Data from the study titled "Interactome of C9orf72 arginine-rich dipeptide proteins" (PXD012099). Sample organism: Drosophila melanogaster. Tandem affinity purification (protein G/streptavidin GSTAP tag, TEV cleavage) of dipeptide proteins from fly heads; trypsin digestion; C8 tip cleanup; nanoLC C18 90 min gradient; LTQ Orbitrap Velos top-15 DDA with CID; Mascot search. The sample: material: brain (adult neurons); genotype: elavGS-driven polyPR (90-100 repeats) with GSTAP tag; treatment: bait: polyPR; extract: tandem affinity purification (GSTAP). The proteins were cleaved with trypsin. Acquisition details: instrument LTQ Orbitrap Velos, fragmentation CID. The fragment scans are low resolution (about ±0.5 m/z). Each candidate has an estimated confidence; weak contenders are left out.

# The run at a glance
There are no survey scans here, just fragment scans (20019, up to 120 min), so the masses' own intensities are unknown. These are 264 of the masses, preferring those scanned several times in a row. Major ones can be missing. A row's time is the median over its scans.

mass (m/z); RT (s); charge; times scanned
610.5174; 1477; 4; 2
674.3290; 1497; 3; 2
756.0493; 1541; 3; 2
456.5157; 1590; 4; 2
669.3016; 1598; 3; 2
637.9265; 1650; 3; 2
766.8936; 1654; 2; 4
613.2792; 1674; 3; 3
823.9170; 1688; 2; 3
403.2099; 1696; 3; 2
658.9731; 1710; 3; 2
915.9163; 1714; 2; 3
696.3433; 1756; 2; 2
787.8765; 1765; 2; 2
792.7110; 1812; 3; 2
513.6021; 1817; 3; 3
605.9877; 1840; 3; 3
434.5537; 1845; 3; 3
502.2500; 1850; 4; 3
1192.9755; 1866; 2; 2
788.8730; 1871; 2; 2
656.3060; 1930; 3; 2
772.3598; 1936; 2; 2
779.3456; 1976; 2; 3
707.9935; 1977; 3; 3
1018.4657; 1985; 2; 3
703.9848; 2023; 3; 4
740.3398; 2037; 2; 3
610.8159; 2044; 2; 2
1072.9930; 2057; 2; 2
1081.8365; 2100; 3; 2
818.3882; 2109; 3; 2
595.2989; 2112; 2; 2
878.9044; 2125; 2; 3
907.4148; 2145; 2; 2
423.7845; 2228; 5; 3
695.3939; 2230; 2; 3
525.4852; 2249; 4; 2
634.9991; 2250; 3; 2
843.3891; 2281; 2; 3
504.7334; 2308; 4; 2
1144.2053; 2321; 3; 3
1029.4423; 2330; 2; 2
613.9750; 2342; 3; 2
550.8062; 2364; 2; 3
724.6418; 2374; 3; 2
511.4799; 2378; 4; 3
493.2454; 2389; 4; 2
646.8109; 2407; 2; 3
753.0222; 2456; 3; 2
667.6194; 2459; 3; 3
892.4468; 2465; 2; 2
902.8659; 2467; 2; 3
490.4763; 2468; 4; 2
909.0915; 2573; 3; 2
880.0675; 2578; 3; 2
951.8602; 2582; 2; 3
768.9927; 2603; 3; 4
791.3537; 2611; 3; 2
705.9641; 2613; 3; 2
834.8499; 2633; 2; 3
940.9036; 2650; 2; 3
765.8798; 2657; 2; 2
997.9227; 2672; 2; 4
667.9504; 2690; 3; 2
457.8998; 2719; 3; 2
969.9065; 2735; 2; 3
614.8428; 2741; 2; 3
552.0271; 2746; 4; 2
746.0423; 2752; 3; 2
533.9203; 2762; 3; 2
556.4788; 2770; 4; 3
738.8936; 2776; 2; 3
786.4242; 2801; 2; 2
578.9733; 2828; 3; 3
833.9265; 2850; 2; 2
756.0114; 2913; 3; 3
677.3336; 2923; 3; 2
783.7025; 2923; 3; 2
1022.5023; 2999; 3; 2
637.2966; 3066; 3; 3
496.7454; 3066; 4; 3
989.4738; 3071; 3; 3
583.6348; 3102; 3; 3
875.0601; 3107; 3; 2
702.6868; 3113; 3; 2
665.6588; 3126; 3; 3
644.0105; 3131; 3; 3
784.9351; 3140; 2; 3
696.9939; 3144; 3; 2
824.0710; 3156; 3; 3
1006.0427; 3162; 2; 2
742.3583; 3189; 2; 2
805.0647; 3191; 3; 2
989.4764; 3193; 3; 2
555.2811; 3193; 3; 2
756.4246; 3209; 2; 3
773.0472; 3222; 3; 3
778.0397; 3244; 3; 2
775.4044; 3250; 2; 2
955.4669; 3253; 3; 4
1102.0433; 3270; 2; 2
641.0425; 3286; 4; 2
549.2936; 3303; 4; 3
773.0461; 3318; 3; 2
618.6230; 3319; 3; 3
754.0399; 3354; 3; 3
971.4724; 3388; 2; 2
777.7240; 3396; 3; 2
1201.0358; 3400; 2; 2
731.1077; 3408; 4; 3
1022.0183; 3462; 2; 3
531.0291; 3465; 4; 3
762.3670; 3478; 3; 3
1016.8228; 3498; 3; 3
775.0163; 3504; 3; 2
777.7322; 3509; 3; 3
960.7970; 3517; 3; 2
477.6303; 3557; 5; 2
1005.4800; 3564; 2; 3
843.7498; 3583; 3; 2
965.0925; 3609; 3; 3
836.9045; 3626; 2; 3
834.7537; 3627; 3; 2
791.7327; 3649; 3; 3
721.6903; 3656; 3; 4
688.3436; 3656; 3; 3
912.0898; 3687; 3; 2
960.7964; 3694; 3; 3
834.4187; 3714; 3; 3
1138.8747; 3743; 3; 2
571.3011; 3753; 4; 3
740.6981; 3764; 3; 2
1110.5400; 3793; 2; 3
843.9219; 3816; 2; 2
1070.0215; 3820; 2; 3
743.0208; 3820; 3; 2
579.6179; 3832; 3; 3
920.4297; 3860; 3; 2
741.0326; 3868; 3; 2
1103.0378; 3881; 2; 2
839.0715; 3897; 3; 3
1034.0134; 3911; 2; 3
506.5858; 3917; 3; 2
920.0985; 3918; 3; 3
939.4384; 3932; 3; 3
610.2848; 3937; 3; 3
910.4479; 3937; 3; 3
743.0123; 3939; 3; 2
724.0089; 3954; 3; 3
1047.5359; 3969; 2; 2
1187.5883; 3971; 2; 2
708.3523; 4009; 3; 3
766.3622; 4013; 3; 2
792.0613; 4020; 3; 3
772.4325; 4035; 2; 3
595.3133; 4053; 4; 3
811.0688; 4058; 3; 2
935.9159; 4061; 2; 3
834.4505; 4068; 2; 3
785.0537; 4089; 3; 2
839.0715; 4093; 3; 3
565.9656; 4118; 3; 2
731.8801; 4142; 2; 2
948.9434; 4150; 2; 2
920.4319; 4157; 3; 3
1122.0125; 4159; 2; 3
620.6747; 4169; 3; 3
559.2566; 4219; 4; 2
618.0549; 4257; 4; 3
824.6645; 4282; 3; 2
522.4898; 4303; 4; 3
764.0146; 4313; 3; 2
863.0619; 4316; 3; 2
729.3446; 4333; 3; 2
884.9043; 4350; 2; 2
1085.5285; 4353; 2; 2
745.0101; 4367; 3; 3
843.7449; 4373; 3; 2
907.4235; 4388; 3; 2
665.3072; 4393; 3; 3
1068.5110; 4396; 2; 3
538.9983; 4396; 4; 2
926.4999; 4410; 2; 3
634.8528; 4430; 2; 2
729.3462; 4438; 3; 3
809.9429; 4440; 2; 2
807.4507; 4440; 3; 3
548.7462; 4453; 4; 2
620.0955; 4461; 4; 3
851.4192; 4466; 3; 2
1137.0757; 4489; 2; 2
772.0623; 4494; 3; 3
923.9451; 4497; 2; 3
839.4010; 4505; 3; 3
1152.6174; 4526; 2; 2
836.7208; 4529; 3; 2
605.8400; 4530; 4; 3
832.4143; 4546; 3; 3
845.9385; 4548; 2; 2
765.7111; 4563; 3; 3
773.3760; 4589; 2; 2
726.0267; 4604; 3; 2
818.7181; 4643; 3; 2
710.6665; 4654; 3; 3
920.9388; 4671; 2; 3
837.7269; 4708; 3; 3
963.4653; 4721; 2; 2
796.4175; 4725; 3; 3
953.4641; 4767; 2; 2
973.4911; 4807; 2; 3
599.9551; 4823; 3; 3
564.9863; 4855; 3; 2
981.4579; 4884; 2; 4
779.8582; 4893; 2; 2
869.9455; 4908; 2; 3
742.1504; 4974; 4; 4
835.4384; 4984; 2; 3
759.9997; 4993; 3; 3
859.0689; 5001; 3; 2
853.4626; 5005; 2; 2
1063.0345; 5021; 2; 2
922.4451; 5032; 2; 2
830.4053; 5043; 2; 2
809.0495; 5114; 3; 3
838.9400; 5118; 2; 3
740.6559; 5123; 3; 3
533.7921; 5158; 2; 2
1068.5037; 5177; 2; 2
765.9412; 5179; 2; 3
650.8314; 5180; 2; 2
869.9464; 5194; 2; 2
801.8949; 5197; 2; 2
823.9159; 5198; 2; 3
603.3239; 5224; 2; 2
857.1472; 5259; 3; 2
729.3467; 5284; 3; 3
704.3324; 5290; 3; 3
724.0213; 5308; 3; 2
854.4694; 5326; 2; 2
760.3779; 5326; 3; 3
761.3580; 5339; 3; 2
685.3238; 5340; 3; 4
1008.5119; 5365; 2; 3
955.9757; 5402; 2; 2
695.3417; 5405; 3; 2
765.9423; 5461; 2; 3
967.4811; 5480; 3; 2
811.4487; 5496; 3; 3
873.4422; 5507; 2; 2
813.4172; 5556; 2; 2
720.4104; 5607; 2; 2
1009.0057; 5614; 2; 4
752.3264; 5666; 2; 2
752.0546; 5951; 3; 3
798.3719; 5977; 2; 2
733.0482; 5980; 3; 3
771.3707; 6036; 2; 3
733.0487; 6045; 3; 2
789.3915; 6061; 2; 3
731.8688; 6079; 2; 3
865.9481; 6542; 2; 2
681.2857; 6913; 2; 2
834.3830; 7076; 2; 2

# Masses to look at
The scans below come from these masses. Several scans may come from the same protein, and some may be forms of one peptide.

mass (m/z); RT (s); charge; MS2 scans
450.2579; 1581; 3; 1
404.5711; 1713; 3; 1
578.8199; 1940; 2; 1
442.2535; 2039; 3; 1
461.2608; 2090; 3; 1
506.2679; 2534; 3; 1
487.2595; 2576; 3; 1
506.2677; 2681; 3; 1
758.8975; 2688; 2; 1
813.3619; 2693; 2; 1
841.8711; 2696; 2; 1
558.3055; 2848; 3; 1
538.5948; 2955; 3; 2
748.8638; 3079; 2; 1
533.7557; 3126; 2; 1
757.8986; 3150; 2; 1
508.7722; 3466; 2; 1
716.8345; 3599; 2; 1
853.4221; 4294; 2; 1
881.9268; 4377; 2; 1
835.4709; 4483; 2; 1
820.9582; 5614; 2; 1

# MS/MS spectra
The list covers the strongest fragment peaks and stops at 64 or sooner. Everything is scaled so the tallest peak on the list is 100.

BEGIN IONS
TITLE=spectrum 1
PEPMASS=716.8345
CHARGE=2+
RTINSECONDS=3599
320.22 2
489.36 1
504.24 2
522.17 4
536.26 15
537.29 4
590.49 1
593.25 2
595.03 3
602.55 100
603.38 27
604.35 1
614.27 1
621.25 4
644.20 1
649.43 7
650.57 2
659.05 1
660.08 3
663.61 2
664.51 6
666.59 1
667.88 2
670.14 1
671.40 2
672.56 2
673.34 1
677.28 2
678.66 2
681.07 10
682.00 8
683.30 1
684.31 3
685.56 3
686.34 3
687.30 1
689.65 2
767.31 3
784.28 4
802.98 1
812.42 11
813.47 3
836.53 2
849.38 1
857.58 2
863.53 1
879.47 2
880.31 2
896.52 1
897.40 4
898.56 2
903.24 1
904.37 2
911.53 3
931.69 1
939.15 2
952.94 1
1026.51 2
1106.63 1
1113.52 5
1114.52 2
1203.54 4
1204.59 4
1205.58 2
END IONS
Marked peaks:
y_4 536.26
y_5 +L 649.43
y_6 +Y 812.42
y_7 +V 911.53
y_9 +SD 1113.52
b_4 522.17
b_5 +V 621.25
b_6 +Y 784.28
b_7 +L 897.40
b_4-H2O 504.24
b_6-NH3 767.31
b_7-H2O 879.47
a_5 593.25
y_4+i 537.29
y_5+i 650.57
y_6+i 813.47
b_7+i 898.56
y_9+i 1114.52
Proposed sequence: FD(cam)SDVYLPYEK
Assignment confidence: 35%
Close rivals: (cam)-FDSDVYLPYEK (confidence 35%)
Positional isomers that this scan does not fully resolve.
From: Aconitate hydratase, mitochondrial (mAcon1, Q9VIE8), if the peptide is right

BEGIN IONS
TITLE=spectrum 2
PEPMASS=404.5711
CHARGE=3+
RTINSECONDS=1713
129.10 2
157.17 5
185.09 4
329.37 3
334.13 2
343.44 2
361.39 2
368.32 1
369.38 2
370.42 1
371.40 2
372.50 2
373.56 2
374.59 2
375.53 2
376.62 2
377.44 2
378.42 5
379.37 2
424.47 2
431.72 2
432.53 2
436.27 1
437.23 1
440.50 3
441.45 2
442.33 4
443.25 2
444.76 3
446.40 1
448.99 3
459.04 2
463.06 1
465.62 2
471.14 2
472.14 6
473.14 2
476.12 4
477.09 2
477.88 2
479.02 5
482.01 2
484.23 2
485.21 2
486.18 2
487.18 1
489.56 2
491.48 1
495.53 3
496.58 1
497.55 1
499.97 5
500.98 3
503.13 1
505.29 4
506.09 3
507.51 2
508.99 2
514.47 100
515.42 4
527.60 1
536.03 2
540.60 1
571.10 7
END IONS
Marked peaks:
y_6(2+) 329.37
y_8(2+) +E(cam)L 479.02
y_9(2+) +A 514.47
b_2 +AL 185.09
a_2 157.17
Proposed sequence: ALAE(cam)LSKPTPK
Assignment confidence: 35%
Close rivals: ALAELSK(cam)PTPK (confidence 5%)
Positional isomers that this scan does not fully resolve.
From: ATP synthase F(0) complex subunit e, mitochondrial (ATPsynE, O77134), if the peptide is right

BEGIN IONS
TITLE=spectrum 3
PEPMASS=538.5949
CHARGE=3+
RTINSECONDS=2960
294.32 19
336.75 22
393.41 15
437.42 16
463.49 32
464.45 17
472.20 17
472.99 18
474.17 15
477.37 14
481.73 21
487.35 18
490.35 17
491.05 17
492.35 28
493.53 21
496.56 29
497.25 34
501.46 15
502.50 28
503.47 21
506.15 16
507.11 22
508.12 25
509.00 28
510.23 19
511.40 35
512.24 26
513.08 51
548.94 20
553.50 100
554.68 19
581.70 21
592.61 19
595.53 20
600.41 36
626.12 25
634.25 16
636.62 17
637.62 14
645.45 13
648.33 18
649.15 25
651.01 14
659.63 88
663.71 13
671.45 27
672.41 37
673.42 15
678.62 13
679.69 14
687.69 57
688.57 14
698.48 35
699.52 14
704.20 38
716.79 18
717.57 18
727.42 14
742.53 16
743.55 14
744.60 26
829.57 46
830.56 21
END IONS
Marked peaks:
y_5 600.41
y_6 +A 671.45
y_7 +A 742.53
y_8 +S 829.57
y_12(2+) 648.33
b_5 672.41
b_9(2+) 508.12
b_8(2+) or y_9(2+) 472.20
b_5+i 673.42
y_8+i 830.56
Proposed sequence: (cam)-C(cam)TTDHISAAGPWLK
Assignment confidence: 15%
Close rivals: C(cam)TTDH(cam)ISAAGPWLK (confidence 10%); C(cam)TTD(cam)HISAAGPWLK (confidence 5%)
Positional isomers that this scan does not fully resolve.
From: Aconitate hydratase, mitochondrial (mAcon1, Q9VIE8), if the peptide is right

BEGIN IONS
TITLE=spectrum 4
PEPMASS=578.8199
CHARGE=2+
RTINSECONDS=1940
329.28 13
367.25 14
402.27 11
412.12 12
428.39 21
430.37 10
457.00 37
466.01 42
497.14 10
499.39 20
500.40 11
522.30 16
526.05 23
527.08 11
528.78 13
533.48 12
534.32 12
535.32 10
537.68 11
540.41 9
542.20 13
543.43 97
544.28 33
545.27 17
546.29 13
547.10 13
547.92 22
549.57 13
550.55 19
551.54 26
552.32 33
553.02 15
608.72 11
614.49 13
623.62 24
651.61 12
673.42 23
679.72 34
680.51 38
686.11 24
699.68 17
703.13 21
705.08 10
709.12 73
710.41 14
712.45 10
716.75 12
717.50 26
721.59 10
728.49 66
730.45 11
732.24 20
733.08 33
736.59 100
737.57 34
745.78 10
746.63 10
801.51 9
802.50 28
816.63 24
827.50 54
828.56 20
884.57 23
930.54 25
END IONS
Marked peaks:
y_5 673.42
y_6 +E 802.50
y_7 +Q 930.54
y_7(2+) 466.01
Proposed sequence: IIQEEQQLR
Assignment confidence: 75%
Close rivals: none found
From: Muscle-specific protein 300 kDa (Msp300, M9MRD1), if the peptide is right

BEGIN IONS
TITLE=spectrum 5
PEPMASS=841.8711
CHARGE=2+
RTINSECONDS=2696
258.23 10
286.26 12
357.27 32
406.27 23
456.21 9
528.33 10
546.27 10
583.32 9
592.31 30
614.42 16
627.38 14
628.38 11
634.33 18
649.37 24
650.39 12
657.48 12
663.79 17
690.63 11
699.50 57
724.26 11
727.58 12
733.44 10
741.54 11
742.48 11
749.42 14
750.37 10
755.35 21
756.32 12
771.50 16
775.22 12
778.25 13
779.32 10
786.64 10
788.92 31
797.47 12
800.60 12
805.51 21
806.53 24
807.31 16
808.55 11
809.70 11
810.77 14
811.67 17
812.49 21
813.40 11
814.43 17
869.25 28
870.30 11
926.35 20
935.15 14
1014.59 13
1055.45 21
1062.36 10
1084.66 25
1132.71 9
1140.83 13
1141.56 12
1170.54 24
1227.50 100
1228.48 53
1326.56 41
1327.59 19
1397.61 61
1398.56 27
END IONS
Marked peaks:
y_4 406.27
y_6 +GE 592.31
y_7 +Y 755.35
y_8 +N 869.25
y_9 +E(cam) 1055.45
y_9(2+) 528.33
y_10 +D 1170.54
y_11 +G 1227.50
y_11(2+) 614.42
y_12 +V 1326.56
y_12(2+) 663.79
y_13 +A 1397.61
y_13(2+) 699.50
b_2 +WV 286.26
b_3 +A 357.27
b_4 +V 456.21
b_7 +GDE(cam) 814.43
a_2 258.23
y_7+i 756.32
y_8+i 870.30
y_11+i 1228.48
y_12+i 1327.59
y_13+i 1398.56
Proposed sequence: WVAVGDE(cam)NYGEGSSR
Assignment confidence: 65%
Close rivals: WVAVGDENYGE(cam)GSSR (confidence 10%)
Positional isomers that this scan does not fully resolve.
From: Aconitate hydratase, mitochondrial (mAcon1, Q9VIE8), if the peptide is right

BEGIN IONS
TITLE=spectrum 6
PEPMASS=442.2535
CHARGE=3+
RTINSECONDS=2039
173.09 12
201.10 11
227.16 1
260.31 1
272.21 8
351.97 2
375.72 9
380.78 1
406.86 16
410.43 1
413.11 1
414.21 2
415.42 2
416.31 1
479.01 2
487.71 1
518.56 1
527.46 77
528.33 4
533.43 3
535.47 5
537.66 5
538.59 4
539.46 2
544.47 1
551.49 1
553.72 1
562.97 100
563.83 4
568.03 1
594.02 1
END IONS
Marked peaks:
y_10(2+) 527.46
y_11(2+) +A 562.97
b_2 +SL 201.10
b_3 +A 272.21
b_11(2+) 533.43
a_2 173.09
b_8(2+) or y_11(3+) 375.72
Proposed sequence: SLAPGKPVDAEIK
Assignment confidence: 90%
Close rivals: none found
From: Aconitate hydratase, mitochondrial (mAcon1, Q9VIE8)

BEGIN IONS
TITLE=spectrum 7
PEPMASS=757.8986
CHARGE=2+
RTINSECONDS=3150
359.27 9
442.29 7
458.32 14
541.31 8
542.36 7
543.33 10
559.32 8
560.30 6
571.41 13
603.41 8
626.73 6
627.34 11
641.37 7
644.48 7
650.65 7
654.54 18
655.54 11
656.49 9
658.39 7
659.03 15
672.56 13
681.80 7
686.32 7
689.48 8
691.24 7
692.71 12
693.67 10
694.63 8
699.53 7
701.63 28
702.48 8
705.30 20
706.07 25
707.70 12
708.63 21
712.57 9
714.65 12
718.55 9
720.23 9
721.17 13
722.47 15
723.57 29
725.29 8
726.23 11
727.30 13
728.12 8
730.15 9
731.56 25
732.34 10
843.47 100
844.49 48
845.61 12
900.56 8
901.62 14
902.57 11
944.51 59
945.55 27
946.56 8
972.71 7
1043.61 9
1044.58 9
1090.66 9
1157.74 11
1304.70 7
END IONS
Marked peaks:
y_5 689.48
y_7 +PG 843.47
y_8 +T 944.51
y_9 +V 1043.61
y_10 +N 1157.74
y_11 +F 1304.70
y_12(2+) +P 701.63
b_5 571.41
b_6 +T 672.56
a_5 543.33
y_7+i 844.49
y_8+i 945.55
Proposed sequence: IPFNVTPGSE(cam)QIR
Assignment confidence: 70%
Close rivals: none found
From: Aconitate hydratase, mitochondrial (mAcon1, Q9VIE8), if the peptide is right

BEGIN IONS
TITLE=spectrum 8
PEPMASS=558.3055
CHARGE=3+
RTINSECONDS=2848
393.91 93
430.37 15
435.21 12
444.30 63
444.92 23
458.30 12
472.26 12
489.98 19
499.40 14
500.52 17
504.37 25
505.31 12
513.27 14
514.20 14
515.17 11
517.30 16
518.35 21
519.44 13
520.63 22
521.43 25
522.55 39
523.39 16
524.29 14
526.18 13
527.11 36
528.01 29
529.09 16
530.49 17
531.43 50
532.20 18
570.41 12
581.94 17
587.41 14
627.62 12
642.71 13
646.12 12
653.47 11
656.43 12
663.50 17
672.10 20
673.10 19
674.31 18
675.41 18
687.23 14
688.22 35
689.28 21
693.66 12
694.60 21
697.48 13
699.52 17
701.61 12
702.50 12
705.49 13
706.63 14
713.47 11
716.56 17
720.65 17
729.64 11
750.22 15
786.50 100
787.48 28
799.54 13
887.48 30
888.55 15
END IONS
Marked peaks:
y_13(2+) 729.64
b_10(2+) 521.43
y_7(2+) or b_7(2+) 393.91
y_8(2+) or b_8(2+) 444.30
b_7 or y_7 786.50
y_8 or b_8 887.48
Proposed sequence: SKIPFNVTPGSEQIR
Assignment confidence: 99%
Close rivals: none found
From: Aconitate hydratase, mitochondrial (mAcon1, Q9VIE8)

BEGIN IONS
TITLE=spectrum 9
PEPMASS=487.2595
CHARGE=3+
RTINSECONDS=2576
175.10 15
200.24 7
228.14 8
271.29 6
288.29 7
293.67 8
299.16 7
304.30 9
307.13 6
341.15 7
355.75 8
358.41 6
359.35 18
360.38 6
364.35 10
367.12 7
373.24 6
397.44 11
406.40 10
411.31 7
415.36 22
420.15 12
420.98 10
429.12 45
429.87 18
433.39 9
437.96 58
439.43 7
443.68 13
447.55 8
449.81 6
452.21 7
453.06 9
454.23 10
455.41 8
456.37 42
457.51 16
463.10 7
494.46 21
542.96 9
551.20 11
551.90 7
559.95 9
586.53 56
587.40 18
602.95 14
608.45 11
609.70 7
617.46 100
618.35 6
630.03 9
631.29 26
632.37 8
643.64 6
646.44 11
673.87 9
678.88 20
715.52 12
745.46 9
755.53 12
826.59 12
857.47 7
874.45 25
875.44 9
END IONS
Marked peaks:
y_1 +R 175.10
y_2 +L 288.29
y_3 +A 359.35
y_5 +IN 586.53
y_6 +E 715.52
y_6(2+) 358.41
b_2 +FR 304.30
b_3 +E 433.39
b_5 +PT 631.29
b_6 +N 745.46
b_6(2+) 373.24
b_7 +E 874.45
b_7(2+) 437.96
b_8(2+) +I 494.46
b_9(2+) +N 551.20
b_11(2+) +AL 643.64
y_2-NH3 271.29
y_4-NH3 456.37
b_6-H2O(2+) 364.35
b_7-NH3 857.47
y_7(2+) or b_3-H2O 415.36
b_7-H2O(2+) or b_7-NH3(2+) 429.12
y_3+i 360.38
y_4-NH3+i 457.51
y_5+i 587.40
b_5+i 632.37
b_7+i 875.44
Proposed sequence: FREPTNEINALR
Assignment confidence: 99%
Close rivals: none found
From: Cytochrome c oxidase subunit 4 (COX4, Q9VIQ8)

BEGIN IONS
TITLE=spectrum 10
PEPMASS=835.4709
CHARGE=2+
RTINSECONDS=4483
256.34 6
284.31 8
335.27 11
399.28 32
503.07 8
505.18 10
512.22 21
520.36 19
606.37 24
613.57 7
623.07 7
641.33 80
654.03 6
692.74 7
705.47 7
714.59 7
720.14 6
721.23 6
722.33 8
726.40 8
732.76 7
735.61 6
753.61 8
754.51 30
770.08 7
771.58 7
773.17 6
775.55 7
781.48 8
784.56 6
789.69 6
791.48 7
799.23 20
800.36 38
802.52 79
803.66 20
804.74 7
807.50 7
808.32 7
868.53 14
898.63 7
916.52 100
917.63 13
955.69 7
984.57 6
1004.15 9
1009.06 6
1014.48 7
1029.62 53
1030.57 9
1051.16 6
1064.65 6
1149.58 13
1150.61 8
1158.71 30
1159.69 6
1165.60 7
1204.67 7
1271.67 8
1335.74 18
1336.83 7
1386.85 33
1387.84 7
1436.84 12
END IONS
Marked peaks:
y_3 +TSK 335.27
y_5 +GL 505.18
y_6 +T 606.37
y_7 +V 705.47
y_8 +P 802.52
y_9 +N 916.52
y_10 +I 1029.62
y_11 +E 1158.71
y_12 +L 1271.67
y_13 +D 1386.85
b_2 +(cam)-II 284.31
b_3 +D 399.28
b_4 +L 512.22
b_5 +E 641.33
b_6 +I 754.51
b_7 +N 868.53
b_9 +PV 1064.65
b_10 +T 1165.60
b_12 +GL 1335.74
b_13 +T 1436.84
y_8-H2O 784.56
y_9-H2O 898.63
b_11-H2O 1204.67
a_2 256.34
a_6 726.40
y_8+i 803.66
y_9+i 917.63
y_10+i 1030.57
y_11+i 1159.69
b_12+i 1336.83
y_13+i 1387.84
Proposed sequence: (cam)-IIDLEINPVTGLTSK
Assignment confidence: 70%
Close rivals: none found
From: Cytochrome c oxidase subunit 4 (COX4, Q9VIQ8), if the peptide is right

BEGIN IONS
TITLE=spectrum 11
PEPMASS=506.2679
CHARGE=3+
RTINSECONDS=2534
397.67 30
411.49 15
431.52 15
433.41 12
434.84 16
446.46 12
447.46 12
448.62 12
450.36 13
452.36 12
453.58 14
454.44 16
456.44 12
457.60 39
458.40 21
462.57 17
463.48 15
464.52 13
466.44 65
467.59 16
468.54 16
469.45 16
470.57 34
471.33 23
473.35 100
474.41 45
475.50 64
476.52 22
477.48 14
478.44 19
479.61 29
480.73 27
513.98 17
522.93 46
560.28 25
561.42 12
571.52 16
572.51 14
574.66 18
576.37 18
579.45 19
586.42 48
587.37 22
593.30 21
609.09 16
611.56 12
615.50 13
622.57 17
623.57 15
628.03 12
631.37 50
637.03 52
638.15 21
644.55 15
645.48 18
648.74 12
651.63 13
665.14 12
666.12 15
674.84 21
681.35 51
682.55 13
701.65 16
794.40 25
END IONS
Marked peaks: none made
Proposed sequence: unassigned

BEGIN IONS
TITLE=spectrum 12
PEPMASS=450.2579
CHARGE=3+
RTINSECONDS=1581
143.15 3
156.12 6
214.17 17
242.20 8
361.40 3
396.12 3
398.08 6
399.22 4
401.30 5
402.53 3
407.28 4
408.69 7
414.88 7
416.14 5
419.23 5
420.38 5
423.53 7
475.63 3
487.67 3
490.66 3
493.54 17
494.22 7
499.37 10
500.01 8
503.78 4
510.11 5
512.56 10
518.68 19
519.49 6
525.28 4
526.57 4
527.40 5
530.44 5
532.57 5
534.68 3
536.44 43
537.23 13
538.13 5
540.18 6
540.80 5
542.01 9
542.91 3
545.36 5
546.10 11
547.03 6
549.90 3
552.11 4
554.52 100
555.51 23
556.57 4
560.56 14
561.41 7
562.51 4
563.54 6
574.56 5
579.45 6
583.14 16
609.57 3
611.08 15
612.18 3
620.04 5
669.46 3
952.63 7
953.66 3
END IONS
Marked peaks:
y_1 +H 156.12
y_5 579.45
y_9(2+) 518.68
y_10(2+) +A 554.52
y_11(2+) +L 611.08
b_2 +(cam)-AL 242.20
a_2 214.17
Proposed sequence: (cam)-ALAELSKPTPKH
Assignment confidence: 80%
Close rivals: none found
From: ATP synthase F(0) complex subunit e, mitochondrial (ATPsynE, O77134), if the peptide is right

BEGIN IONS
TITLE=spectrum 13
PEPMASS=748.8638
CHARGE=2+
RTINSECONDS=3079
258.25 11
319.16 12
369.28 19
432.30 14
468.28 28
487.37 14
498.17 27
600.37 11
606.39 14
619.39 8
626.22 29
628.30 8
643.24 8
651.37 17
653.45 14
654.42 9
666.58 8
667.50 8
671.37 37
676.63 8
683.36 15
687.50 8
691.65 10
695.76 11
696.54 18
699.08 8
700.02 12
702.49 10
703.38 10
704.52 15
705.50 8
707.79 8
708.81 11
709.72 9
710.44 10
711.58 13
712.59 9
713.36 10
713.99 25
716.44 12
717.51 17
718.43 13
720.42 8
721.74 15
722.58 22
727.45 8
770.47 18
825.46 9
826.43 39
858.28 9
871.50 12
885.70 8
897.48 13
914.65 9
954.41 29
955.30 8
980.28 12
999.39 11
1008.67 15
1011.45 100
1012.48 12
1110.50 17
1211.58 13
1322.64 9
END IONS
Marked peaks:
y_3 +C(cam)YR 498.17
y_4 +Q 626.22
y_5 +T 727.45
y_6 +V 826.43
y_7 +A 897.48
y_8 +G 954.41
y_9 +G 1011.45
y_10 +V 1110.50
y_11 +T 1211.58
y_11(2+) 606.39
b_6 600.37
b_7 +A 671.37
b_8 +V 770.47
b_9 +T 871.50
b_10 +Q 999.39
b_12 +C(cam)Y 1322.64
b_4-H2O 468.28
a_2 258.25
a_7 643.24
y_8+i 955.30
y_9+i 1012.48
Proposed sequence: (cam)-DLTVGGAVTQC(cam)YR
Assignment confidence: 60%
Close rivals: D(cam)LTVGGAVTQC(cam)YR (confidence 10%)
Positional isomers that this scan does not fully resolve.
From: Large ribosomal subunit protein eL20 (RpL18A, P41093), if the peptide is right

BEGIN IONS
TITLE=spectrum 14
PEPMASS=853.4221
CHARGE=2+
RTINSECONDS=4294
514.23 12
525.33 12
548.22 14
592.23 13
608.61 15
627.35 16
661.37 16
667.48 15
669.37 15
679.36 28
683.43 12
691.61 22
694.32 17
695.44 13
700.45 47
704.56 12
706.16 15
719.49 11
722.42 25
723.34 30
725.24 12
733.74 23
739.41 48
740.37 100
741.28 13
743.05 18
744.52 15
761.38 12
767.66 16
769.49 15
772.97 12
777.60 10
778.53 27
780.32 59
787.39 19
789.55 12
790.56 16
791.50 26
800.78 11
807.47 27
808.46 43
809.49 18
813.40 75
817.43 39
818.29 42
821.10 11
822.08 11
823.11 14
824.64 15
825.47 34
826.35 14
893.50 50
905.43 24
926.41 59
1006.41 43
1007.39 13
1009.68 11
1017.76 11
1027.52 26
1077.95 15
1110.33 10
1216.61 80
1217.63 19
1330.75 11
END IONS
Marked peaks:
y_6 548.22
y_7 +L 661.37
y_8 +E 790.56
y_9 +D 905.43
y_10 +T 1006.41
y_12 +PL 1216.61
y_13 +N 1330.75
y_14(2+) +F 739.41
b_6 700.45
b_6-NH3 683.43
b_9-H2O 1027.52
y_10+i 1007.39
y_12+i 1217.63
Proposed sequence: LDFNPLTDELTGADGK
Assignment confidence: 90%
Close rivals: none found
From: Aconitate hydratase, mitochondrial (mAcon1, Q9VIE8)

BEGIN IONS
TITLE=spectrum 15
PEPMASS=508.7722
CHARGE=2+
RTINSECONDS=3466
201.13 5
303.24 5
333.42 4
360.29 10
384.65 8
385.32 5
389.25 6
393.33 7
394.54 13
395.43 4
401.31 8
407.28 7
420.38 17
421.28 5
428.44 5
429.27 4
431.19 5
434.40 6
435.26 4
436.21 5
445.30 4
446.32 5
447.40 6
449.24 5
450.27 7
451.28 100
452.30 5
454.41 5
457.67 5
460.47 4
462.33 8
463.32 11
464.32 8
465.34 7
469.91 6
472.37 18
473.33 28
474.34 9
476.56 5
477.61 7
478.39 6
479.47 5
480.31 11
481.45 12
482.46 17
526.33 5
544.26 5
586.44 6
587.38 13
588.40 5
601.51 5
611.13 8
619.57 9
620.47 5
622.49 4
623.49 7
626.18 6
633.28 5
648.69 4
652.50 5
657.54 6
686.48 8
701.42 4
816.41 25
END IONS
Marked peaks:
y_3 +QGR 360.29
y_4 +L 473.33
y_5 +L 586.44
y_6 +D 701.42
y_7 +D 816.41
b_2 +SL 201.13
b_4 +DD 431.19
b_5 +L 544.26
b_5-H2O 526.33
y_4+i 474.34
Proposed sequence: SLDDLLQGR
Assignment confidence: 90%
Close rivals: none found
From: Muscle-specific protein 300 kDa (Msp300, M9MRD1)

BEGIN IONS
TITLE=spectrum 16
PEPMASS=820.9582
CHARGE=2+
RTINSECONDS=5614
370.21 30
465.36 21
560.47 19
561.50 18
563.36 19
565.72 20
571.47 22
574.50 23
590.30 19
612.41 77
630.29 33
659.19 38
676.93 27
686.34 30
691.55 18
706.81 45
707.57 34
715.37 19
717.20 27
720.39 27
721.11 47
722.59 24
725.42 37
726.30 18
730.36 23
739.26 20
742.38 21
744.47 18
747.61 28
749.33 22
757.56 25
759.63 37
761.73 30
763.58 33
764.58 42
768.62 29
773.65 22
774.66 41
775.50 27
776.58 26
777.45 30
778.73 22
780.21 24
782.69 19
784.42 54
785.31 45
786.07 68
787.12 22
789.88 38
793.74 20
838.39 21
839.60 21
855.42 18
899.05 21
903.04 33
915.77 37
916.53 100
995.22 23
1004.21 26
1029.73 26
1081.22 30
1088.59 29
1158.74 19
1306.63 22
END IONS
Marked peaks:
y_9 916.53
y_10 +I 1029.73
y_11 +E 1158.74
b_3 +(fo)-IID 370.21
b_5 +LE 612.41
b_6 +I 725.42
b_12 1306.63
b_4-H2O 465.36
b_6+i 726.30
Proposed sequence: (fo)-IIDLEINPVTGLTSK
Assignment confidence: 30%
Close rivals: none found
From: Cytochrome c oxidase subunit 4 (COX4, Q9VIQ8), if the peptide is right

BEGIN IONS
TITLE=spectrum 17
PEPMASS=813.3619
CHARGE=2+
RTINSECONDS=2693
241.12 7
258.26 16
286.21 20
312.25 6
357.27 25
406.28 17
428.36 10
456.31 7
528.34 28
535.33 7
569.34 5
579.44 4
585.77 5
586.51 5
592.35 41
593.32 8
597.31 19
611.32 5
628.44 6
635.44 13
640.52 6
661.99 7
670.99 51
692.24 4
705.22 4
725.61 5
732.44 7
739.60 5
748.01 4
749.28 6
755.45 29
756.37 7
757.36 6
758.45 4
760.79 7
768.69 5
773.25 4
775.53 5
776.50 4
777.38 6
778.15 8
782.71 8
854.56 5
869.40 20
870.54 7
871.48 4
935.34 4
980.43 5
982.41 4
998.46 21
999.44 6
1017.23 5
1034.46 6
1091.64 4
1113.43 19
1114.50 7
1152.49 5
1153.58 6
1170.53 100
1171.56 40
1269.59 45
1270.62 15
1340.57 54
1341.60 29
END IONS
Marked peaks:
y_4 406.28
y_5 +E 535.33
y_6 +G 592.35
y_7 +Y 755.45
y_8 +N 869.40
y_9 +E 998.46
y_10 +D 1113.43
y_11 +G 1170.53
y_11(2+) 585.77
y_12 +V 1269.59
y_12(2+) 635.44
y_13 +A 1340.57
y_13(2+) 670.99
b_2 +WV 286.21
b_3 +A 357.27
b_4 +V 456.31
b_6 +GD 628.44
b_7 +E 757.36
b_8 +N 871.48
b_9 +Y 1034.46
b_10 +G 1091.64
y_9-H2O 980.43
y_11-H2O 1152.49
y_11-NH3 1153.58
b_8-NH3 854.56
a_2 258.26
a_4 428.36
y_6+i 593.32
y_7+i 756.37
y_8+i 870.54
y_9+i 999.44
y_10+i 1114.50
y_11+i 1171.56
y_12+i 1270.62
y_13+i 1341.60
Proposed sequence: WVAVGDENYGEGSSR
Assignment confidence: 99%
Close rivals: none found
From: Aconitate hydratase, mitochondrial (mAcon1, Q9VIE8)

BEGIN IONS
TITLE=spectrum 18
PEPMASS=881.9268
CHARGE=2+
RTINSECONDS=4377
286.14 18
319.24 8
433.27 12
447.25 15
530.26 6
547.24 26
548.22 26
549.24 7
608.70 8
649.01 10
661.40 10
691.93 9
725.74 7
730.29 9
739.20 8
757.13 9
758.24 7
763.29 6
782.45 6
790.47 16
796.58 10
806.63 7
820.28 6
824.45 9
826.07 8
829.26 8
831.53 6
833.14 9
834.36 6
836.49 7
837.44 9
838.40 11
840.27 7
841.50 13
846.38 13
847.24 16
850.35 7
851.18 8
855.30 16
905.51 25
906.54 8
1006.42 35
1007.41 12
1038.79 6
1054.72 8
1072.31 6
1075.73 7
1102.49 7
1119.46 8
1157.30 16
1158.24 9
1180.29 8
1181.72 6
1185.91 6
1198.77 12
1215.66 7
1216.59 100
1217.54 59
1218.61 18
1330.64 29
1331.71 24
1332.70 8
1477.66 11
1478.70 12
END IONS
Relative to scan 14, the neutral mass is about 57.01 Da heavier. The peaks in common include scan 14's y_6, y_7, y_8, y_9, y_10, y_12 and y_13.
Marked peaks:
y_3 +DGK 319.24
y_5 +GA 447.25
y_6 +T 548.22
y_7 +L 661.40
y_8 +E 790.47
y_9 +D 905.51
y_10 +T 1006.42
y_11 +L 1119.46
y_12 +P 1216.59
y_13 +N 1330.64
y_14 +F 1477.66
b_2 +(cam)-LD 286.14
b_3 +F 433.27
b_4 +N 547.24
b_10 1215.66
b_7-NH3 841.50
y_6+i 549.24
y_9+i 906.54
y_10+i 1007.41
y_12+i 1217.54
y_13+i 1331.71
y_14+i 1478.70
Proposed sequence: (cam)-LDFNPLTDELTGADGK
Assignment confidence: 75%
Close rivals: LD(cam)FNPLTDELTGADGK (confidence 10%)
Positional isomers that this scan does not fully resolve.
From: Aconitate hydratase, mitochondrial (mAcon1, Q9VIE8)

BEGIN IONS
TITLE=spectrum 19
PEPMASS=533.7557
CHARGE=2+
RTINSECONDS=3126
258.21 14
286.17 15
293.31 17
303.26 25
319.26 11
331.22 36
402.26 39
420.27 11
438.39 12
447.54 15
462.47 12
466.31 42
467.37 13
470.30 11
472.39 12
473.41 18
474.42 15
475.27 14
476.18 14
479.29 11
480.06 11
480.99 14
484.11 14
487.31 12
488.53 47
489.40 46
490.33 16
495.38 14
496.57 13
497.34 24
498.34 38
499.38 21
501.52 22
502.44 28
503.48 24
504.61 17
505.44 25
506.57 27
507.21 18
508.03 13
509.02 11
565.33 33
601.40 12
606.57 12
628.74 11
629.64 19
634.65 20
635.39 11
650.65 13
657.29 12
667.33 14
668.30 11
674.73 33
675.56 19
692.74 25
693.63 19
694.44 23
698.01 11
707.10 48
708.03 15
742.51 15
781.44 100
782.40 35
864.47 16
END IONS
Marked peaks:
y_2 +D(cam)K 319.26
y_3 +F 466.31
y_4 +V 565.33
y_5 +E 694.44
y_6 +S 781.44
b_3 +DGI 286.17
b_6 +SEV 601.40
a_3 258.21
y_3+i 467.37
y_6+i 782.40
Proposed sequence: DGISEVFD(cam)K
Assignment confidence: 70%
Close rivals: none found
From: Aconitate hydratase, mitochondrial (mAcon1, Q9VIE8), if the peptide is right

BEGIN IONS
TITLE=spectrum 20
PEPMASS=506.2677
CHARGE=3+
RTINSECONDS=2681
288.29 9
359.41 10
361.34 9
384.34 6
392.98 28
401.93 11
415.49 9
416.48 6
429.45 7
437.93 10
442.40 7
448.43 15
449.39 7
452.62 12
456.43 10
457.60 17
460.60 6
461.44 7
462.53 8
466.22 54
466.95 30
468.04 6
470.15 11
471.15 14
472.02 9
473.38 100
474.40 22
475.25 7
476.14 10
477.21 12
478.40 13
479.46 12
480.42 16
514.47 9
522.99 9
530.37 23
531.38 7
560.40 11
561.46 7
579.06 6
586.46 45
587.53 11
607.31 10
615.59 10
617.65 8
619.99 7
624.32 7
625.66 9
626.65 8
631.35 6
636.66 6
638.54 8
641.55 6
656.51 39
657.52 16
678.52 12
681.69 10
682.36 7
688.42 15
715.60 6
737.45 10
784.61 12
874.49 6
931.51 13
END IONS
Marked peaks:
y_2 +LR 288.29
y_3 +A 359.41
y_4 +N 473.38
y_5 +I 586.46
y_6 +E 715.60
y_7(2+) +N 415.49
y_10(2+) +EPT 579.06
b_2 +(cam)-FR 361.34
b_5 +EPT 688.42
b_6(2+) +N 401.93
b_7 +E 931.51
b_8(2+) +I 522.99
b_10(2+) +NA 615.59
b_7(2+) or y_8(2+) 466.22
y_4+i 474.40
y_5+i 587.53
Proposed sequence: (cam)-FREPTNEINALR
Assignment confidence: 30%
Close rivals: FREPTNE(cam)INALR (confidence 25%); FRE(cam)PTNEINALR (confidence 15%)
Positional isomers that this scan does not fully resolve.
From: Cytochrome c oxidase subunit 4 (COX4, Q9VIQ8), if the peptide is right

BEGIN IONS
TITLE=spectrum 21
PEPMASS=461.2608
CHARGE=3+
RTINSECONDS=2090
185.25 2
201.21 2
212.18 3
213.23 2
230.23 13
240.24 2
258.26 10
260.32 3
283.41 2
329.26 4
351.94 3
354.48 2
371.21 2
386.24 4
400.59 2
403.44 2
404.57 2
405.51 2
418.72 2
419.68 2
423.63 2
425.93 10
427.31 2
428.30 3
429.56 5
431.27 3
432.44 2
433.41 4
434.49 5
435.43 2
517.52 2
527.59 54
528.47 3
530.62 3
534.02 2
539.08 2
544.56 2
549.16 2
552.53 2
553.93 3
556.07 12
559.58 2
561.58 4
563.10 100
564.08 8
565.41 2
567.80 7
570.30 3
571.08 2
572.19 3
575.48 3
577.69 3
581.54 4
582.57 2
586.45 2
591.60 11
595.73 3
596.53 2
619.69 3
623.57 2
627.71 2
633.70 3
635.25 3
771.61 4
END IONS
Compared with scan 6, the neutral mass is about 57.02 Da heavier. The peaks in common include scan 6's y_10(2+) and y_11(2+). Shifted by that mass: scan 6's b_2 to 258.26, b_3 to 329.26.
Marked peaks:
y_2 +IK 260.32
y_5 +DAE 575.48
y_7 +PV 771.61
y_10(2+) +PGK 527.59
y_11(2+) +A 563.10
b_2 +(cam)-SL 258.26
b_3 +A 329.26
a_2 230.23
Proposed sequence: (cam)-SLAPGKPVDAEIK
Assignment confidence: 85%
Close rivals: none found
From: Aconitate hydratase, mitochondrial (mAcon1, Q9VIE8)

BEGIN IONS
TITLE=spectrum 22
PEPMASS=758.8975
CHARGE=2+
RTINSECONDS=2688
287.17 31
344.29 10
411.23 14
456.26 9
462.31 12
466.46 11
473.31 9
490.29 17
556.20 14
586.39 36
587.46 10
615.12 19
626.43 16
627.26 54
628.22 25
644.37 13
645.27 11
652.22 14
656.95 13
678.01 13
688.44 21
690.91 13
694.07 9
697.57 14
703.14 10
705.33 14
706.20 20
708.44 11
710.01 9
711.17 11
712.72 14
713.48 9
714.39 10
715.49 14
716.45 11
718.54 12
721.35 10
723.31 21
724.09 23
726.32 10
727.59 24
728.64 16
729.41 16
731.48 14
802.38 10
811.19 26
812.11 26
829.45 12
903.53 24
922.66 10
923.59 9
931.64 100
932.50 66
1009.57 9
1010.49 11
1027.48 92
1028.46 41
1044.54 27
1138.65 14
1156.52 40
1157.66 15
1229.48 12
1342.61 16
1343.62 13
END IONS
Compared with scan 9, the neutral mass is about 57.02 Da heavier. The peaks in common include scan 9's y_5 and y_6. Shifted by that mass: scan 9's b_3 to 490.29, b_5 to 688.44, b_6 to 802.38, b_7 to 931.64.
Marked peaks:
y_5 586.39
y_6 +E 715.49
y_7 +N 829.45
y_9 +PT 1027.48
y_10 +E 1156.52
y_11(2+) +R 656.95
b_3 +(cam)-FRE 490.29
b_5 +PT 688.44
b_6 +N 802.38
b_7 +E 931.64
b_8 +I 1044.54
b_10 +NA 1229.48
b_11 +L 1342.61
y_4-NH3 456.26
y_9-H2O 1009.57
y_10-H2O 1138.65
b_2-NH3 344.29
a_3 462.31
y_4 or b_3-NH3 473.31
b_7+i 932.50
y_9+i 1028.46
y_10+i 1157.66
b_11+i 1343.62
Proposed sequence: (cam)-FREPTNEINALR
Assignment confidence: 85%
Close rivals: none found
From: Cytochrome c oxidase subunit 4 (COX4, Q9VIQ8)

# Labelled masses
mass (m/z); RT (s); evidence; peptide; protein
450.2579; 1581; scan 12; (cam)-ALAELSKPTPKH (uncertain); ATPsynE, if the peptide is right
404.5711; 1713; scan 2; ALAE(cam)LSKPTPK (only a guess); ATPsynE, if the peptide is right
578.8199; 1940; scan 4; IIQEEQQLR (uncertain); Msp300, if the peptide is right
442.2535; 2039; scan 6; SLAPGKPVDAEIK; mAcon1
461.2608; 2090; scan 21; (cam)-SLAPGKPVDAEIK; mAcon1
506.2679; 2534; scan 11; unassigned; -
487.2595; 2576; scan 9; FREPTNEINALR; COX4
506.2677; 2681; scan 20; (cam)-FREPTNEINALR (only a guess); COX4, if the peptide is right
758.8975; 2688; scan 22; (cam)-FREPTNEINALR; COX4
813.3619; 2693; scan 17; WVAVGDENYGEGSSR; mAcon1
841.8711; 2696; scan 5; WVAVGDE(cam)NYGEGSSR (uncertain); mAcon1, if the peptide is right
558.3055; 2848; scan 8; SKIPFNVTPGSEQIR; mAcon1
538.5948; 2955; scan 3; (cam)-C(cam)TTDHISAAGPWLK (only a guess); mAcon1, if the peptide is right
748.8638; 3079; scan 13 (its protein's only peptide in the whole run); (cam)-DLTVGGAVTQC(cam)YR (uncertain); RpL18A, if the peptide is right (rests on one peptide)
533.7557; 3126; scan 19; DGISEVFD(cam)K (uncertain); mAcon1, if the peptide is right
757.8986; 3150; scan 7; IPFNVTPGSE(cam)QIR (uncertain); mAcon1, if the peptide is right
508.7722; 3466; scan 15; SLDDLLQGR; Msp300
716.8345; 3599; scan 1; FD(cam)SDVYLPYEK (only a guess); mAcon1, if the peptide is right
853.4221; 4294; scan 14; LDFNPLTDELTGADGK; mAcon1
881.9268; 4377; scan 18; (cam)-LDFNPLTDELTGADGK (site uncertain); mAcon1
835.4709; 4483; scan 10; (cam)-IIDLEINPVTGLTSK (uncertain); COX4, if the peptide is right
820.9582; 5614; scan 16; (fo)-IIDLEINPVTGLTSK (only a guess); COX4, if the peptide is right

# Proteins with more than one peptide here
- Scans 6, 8, 14, 17, 18 and 21: 4 peptides of Aconitate hydratase, mitochondrial (mAcon1, Q9VIE8). These scans cover residues 418-432, 513-528, 665-679 and 739-751 of its 787 residues. Scans 1, 3, 5, 7 and 19 may belong here too.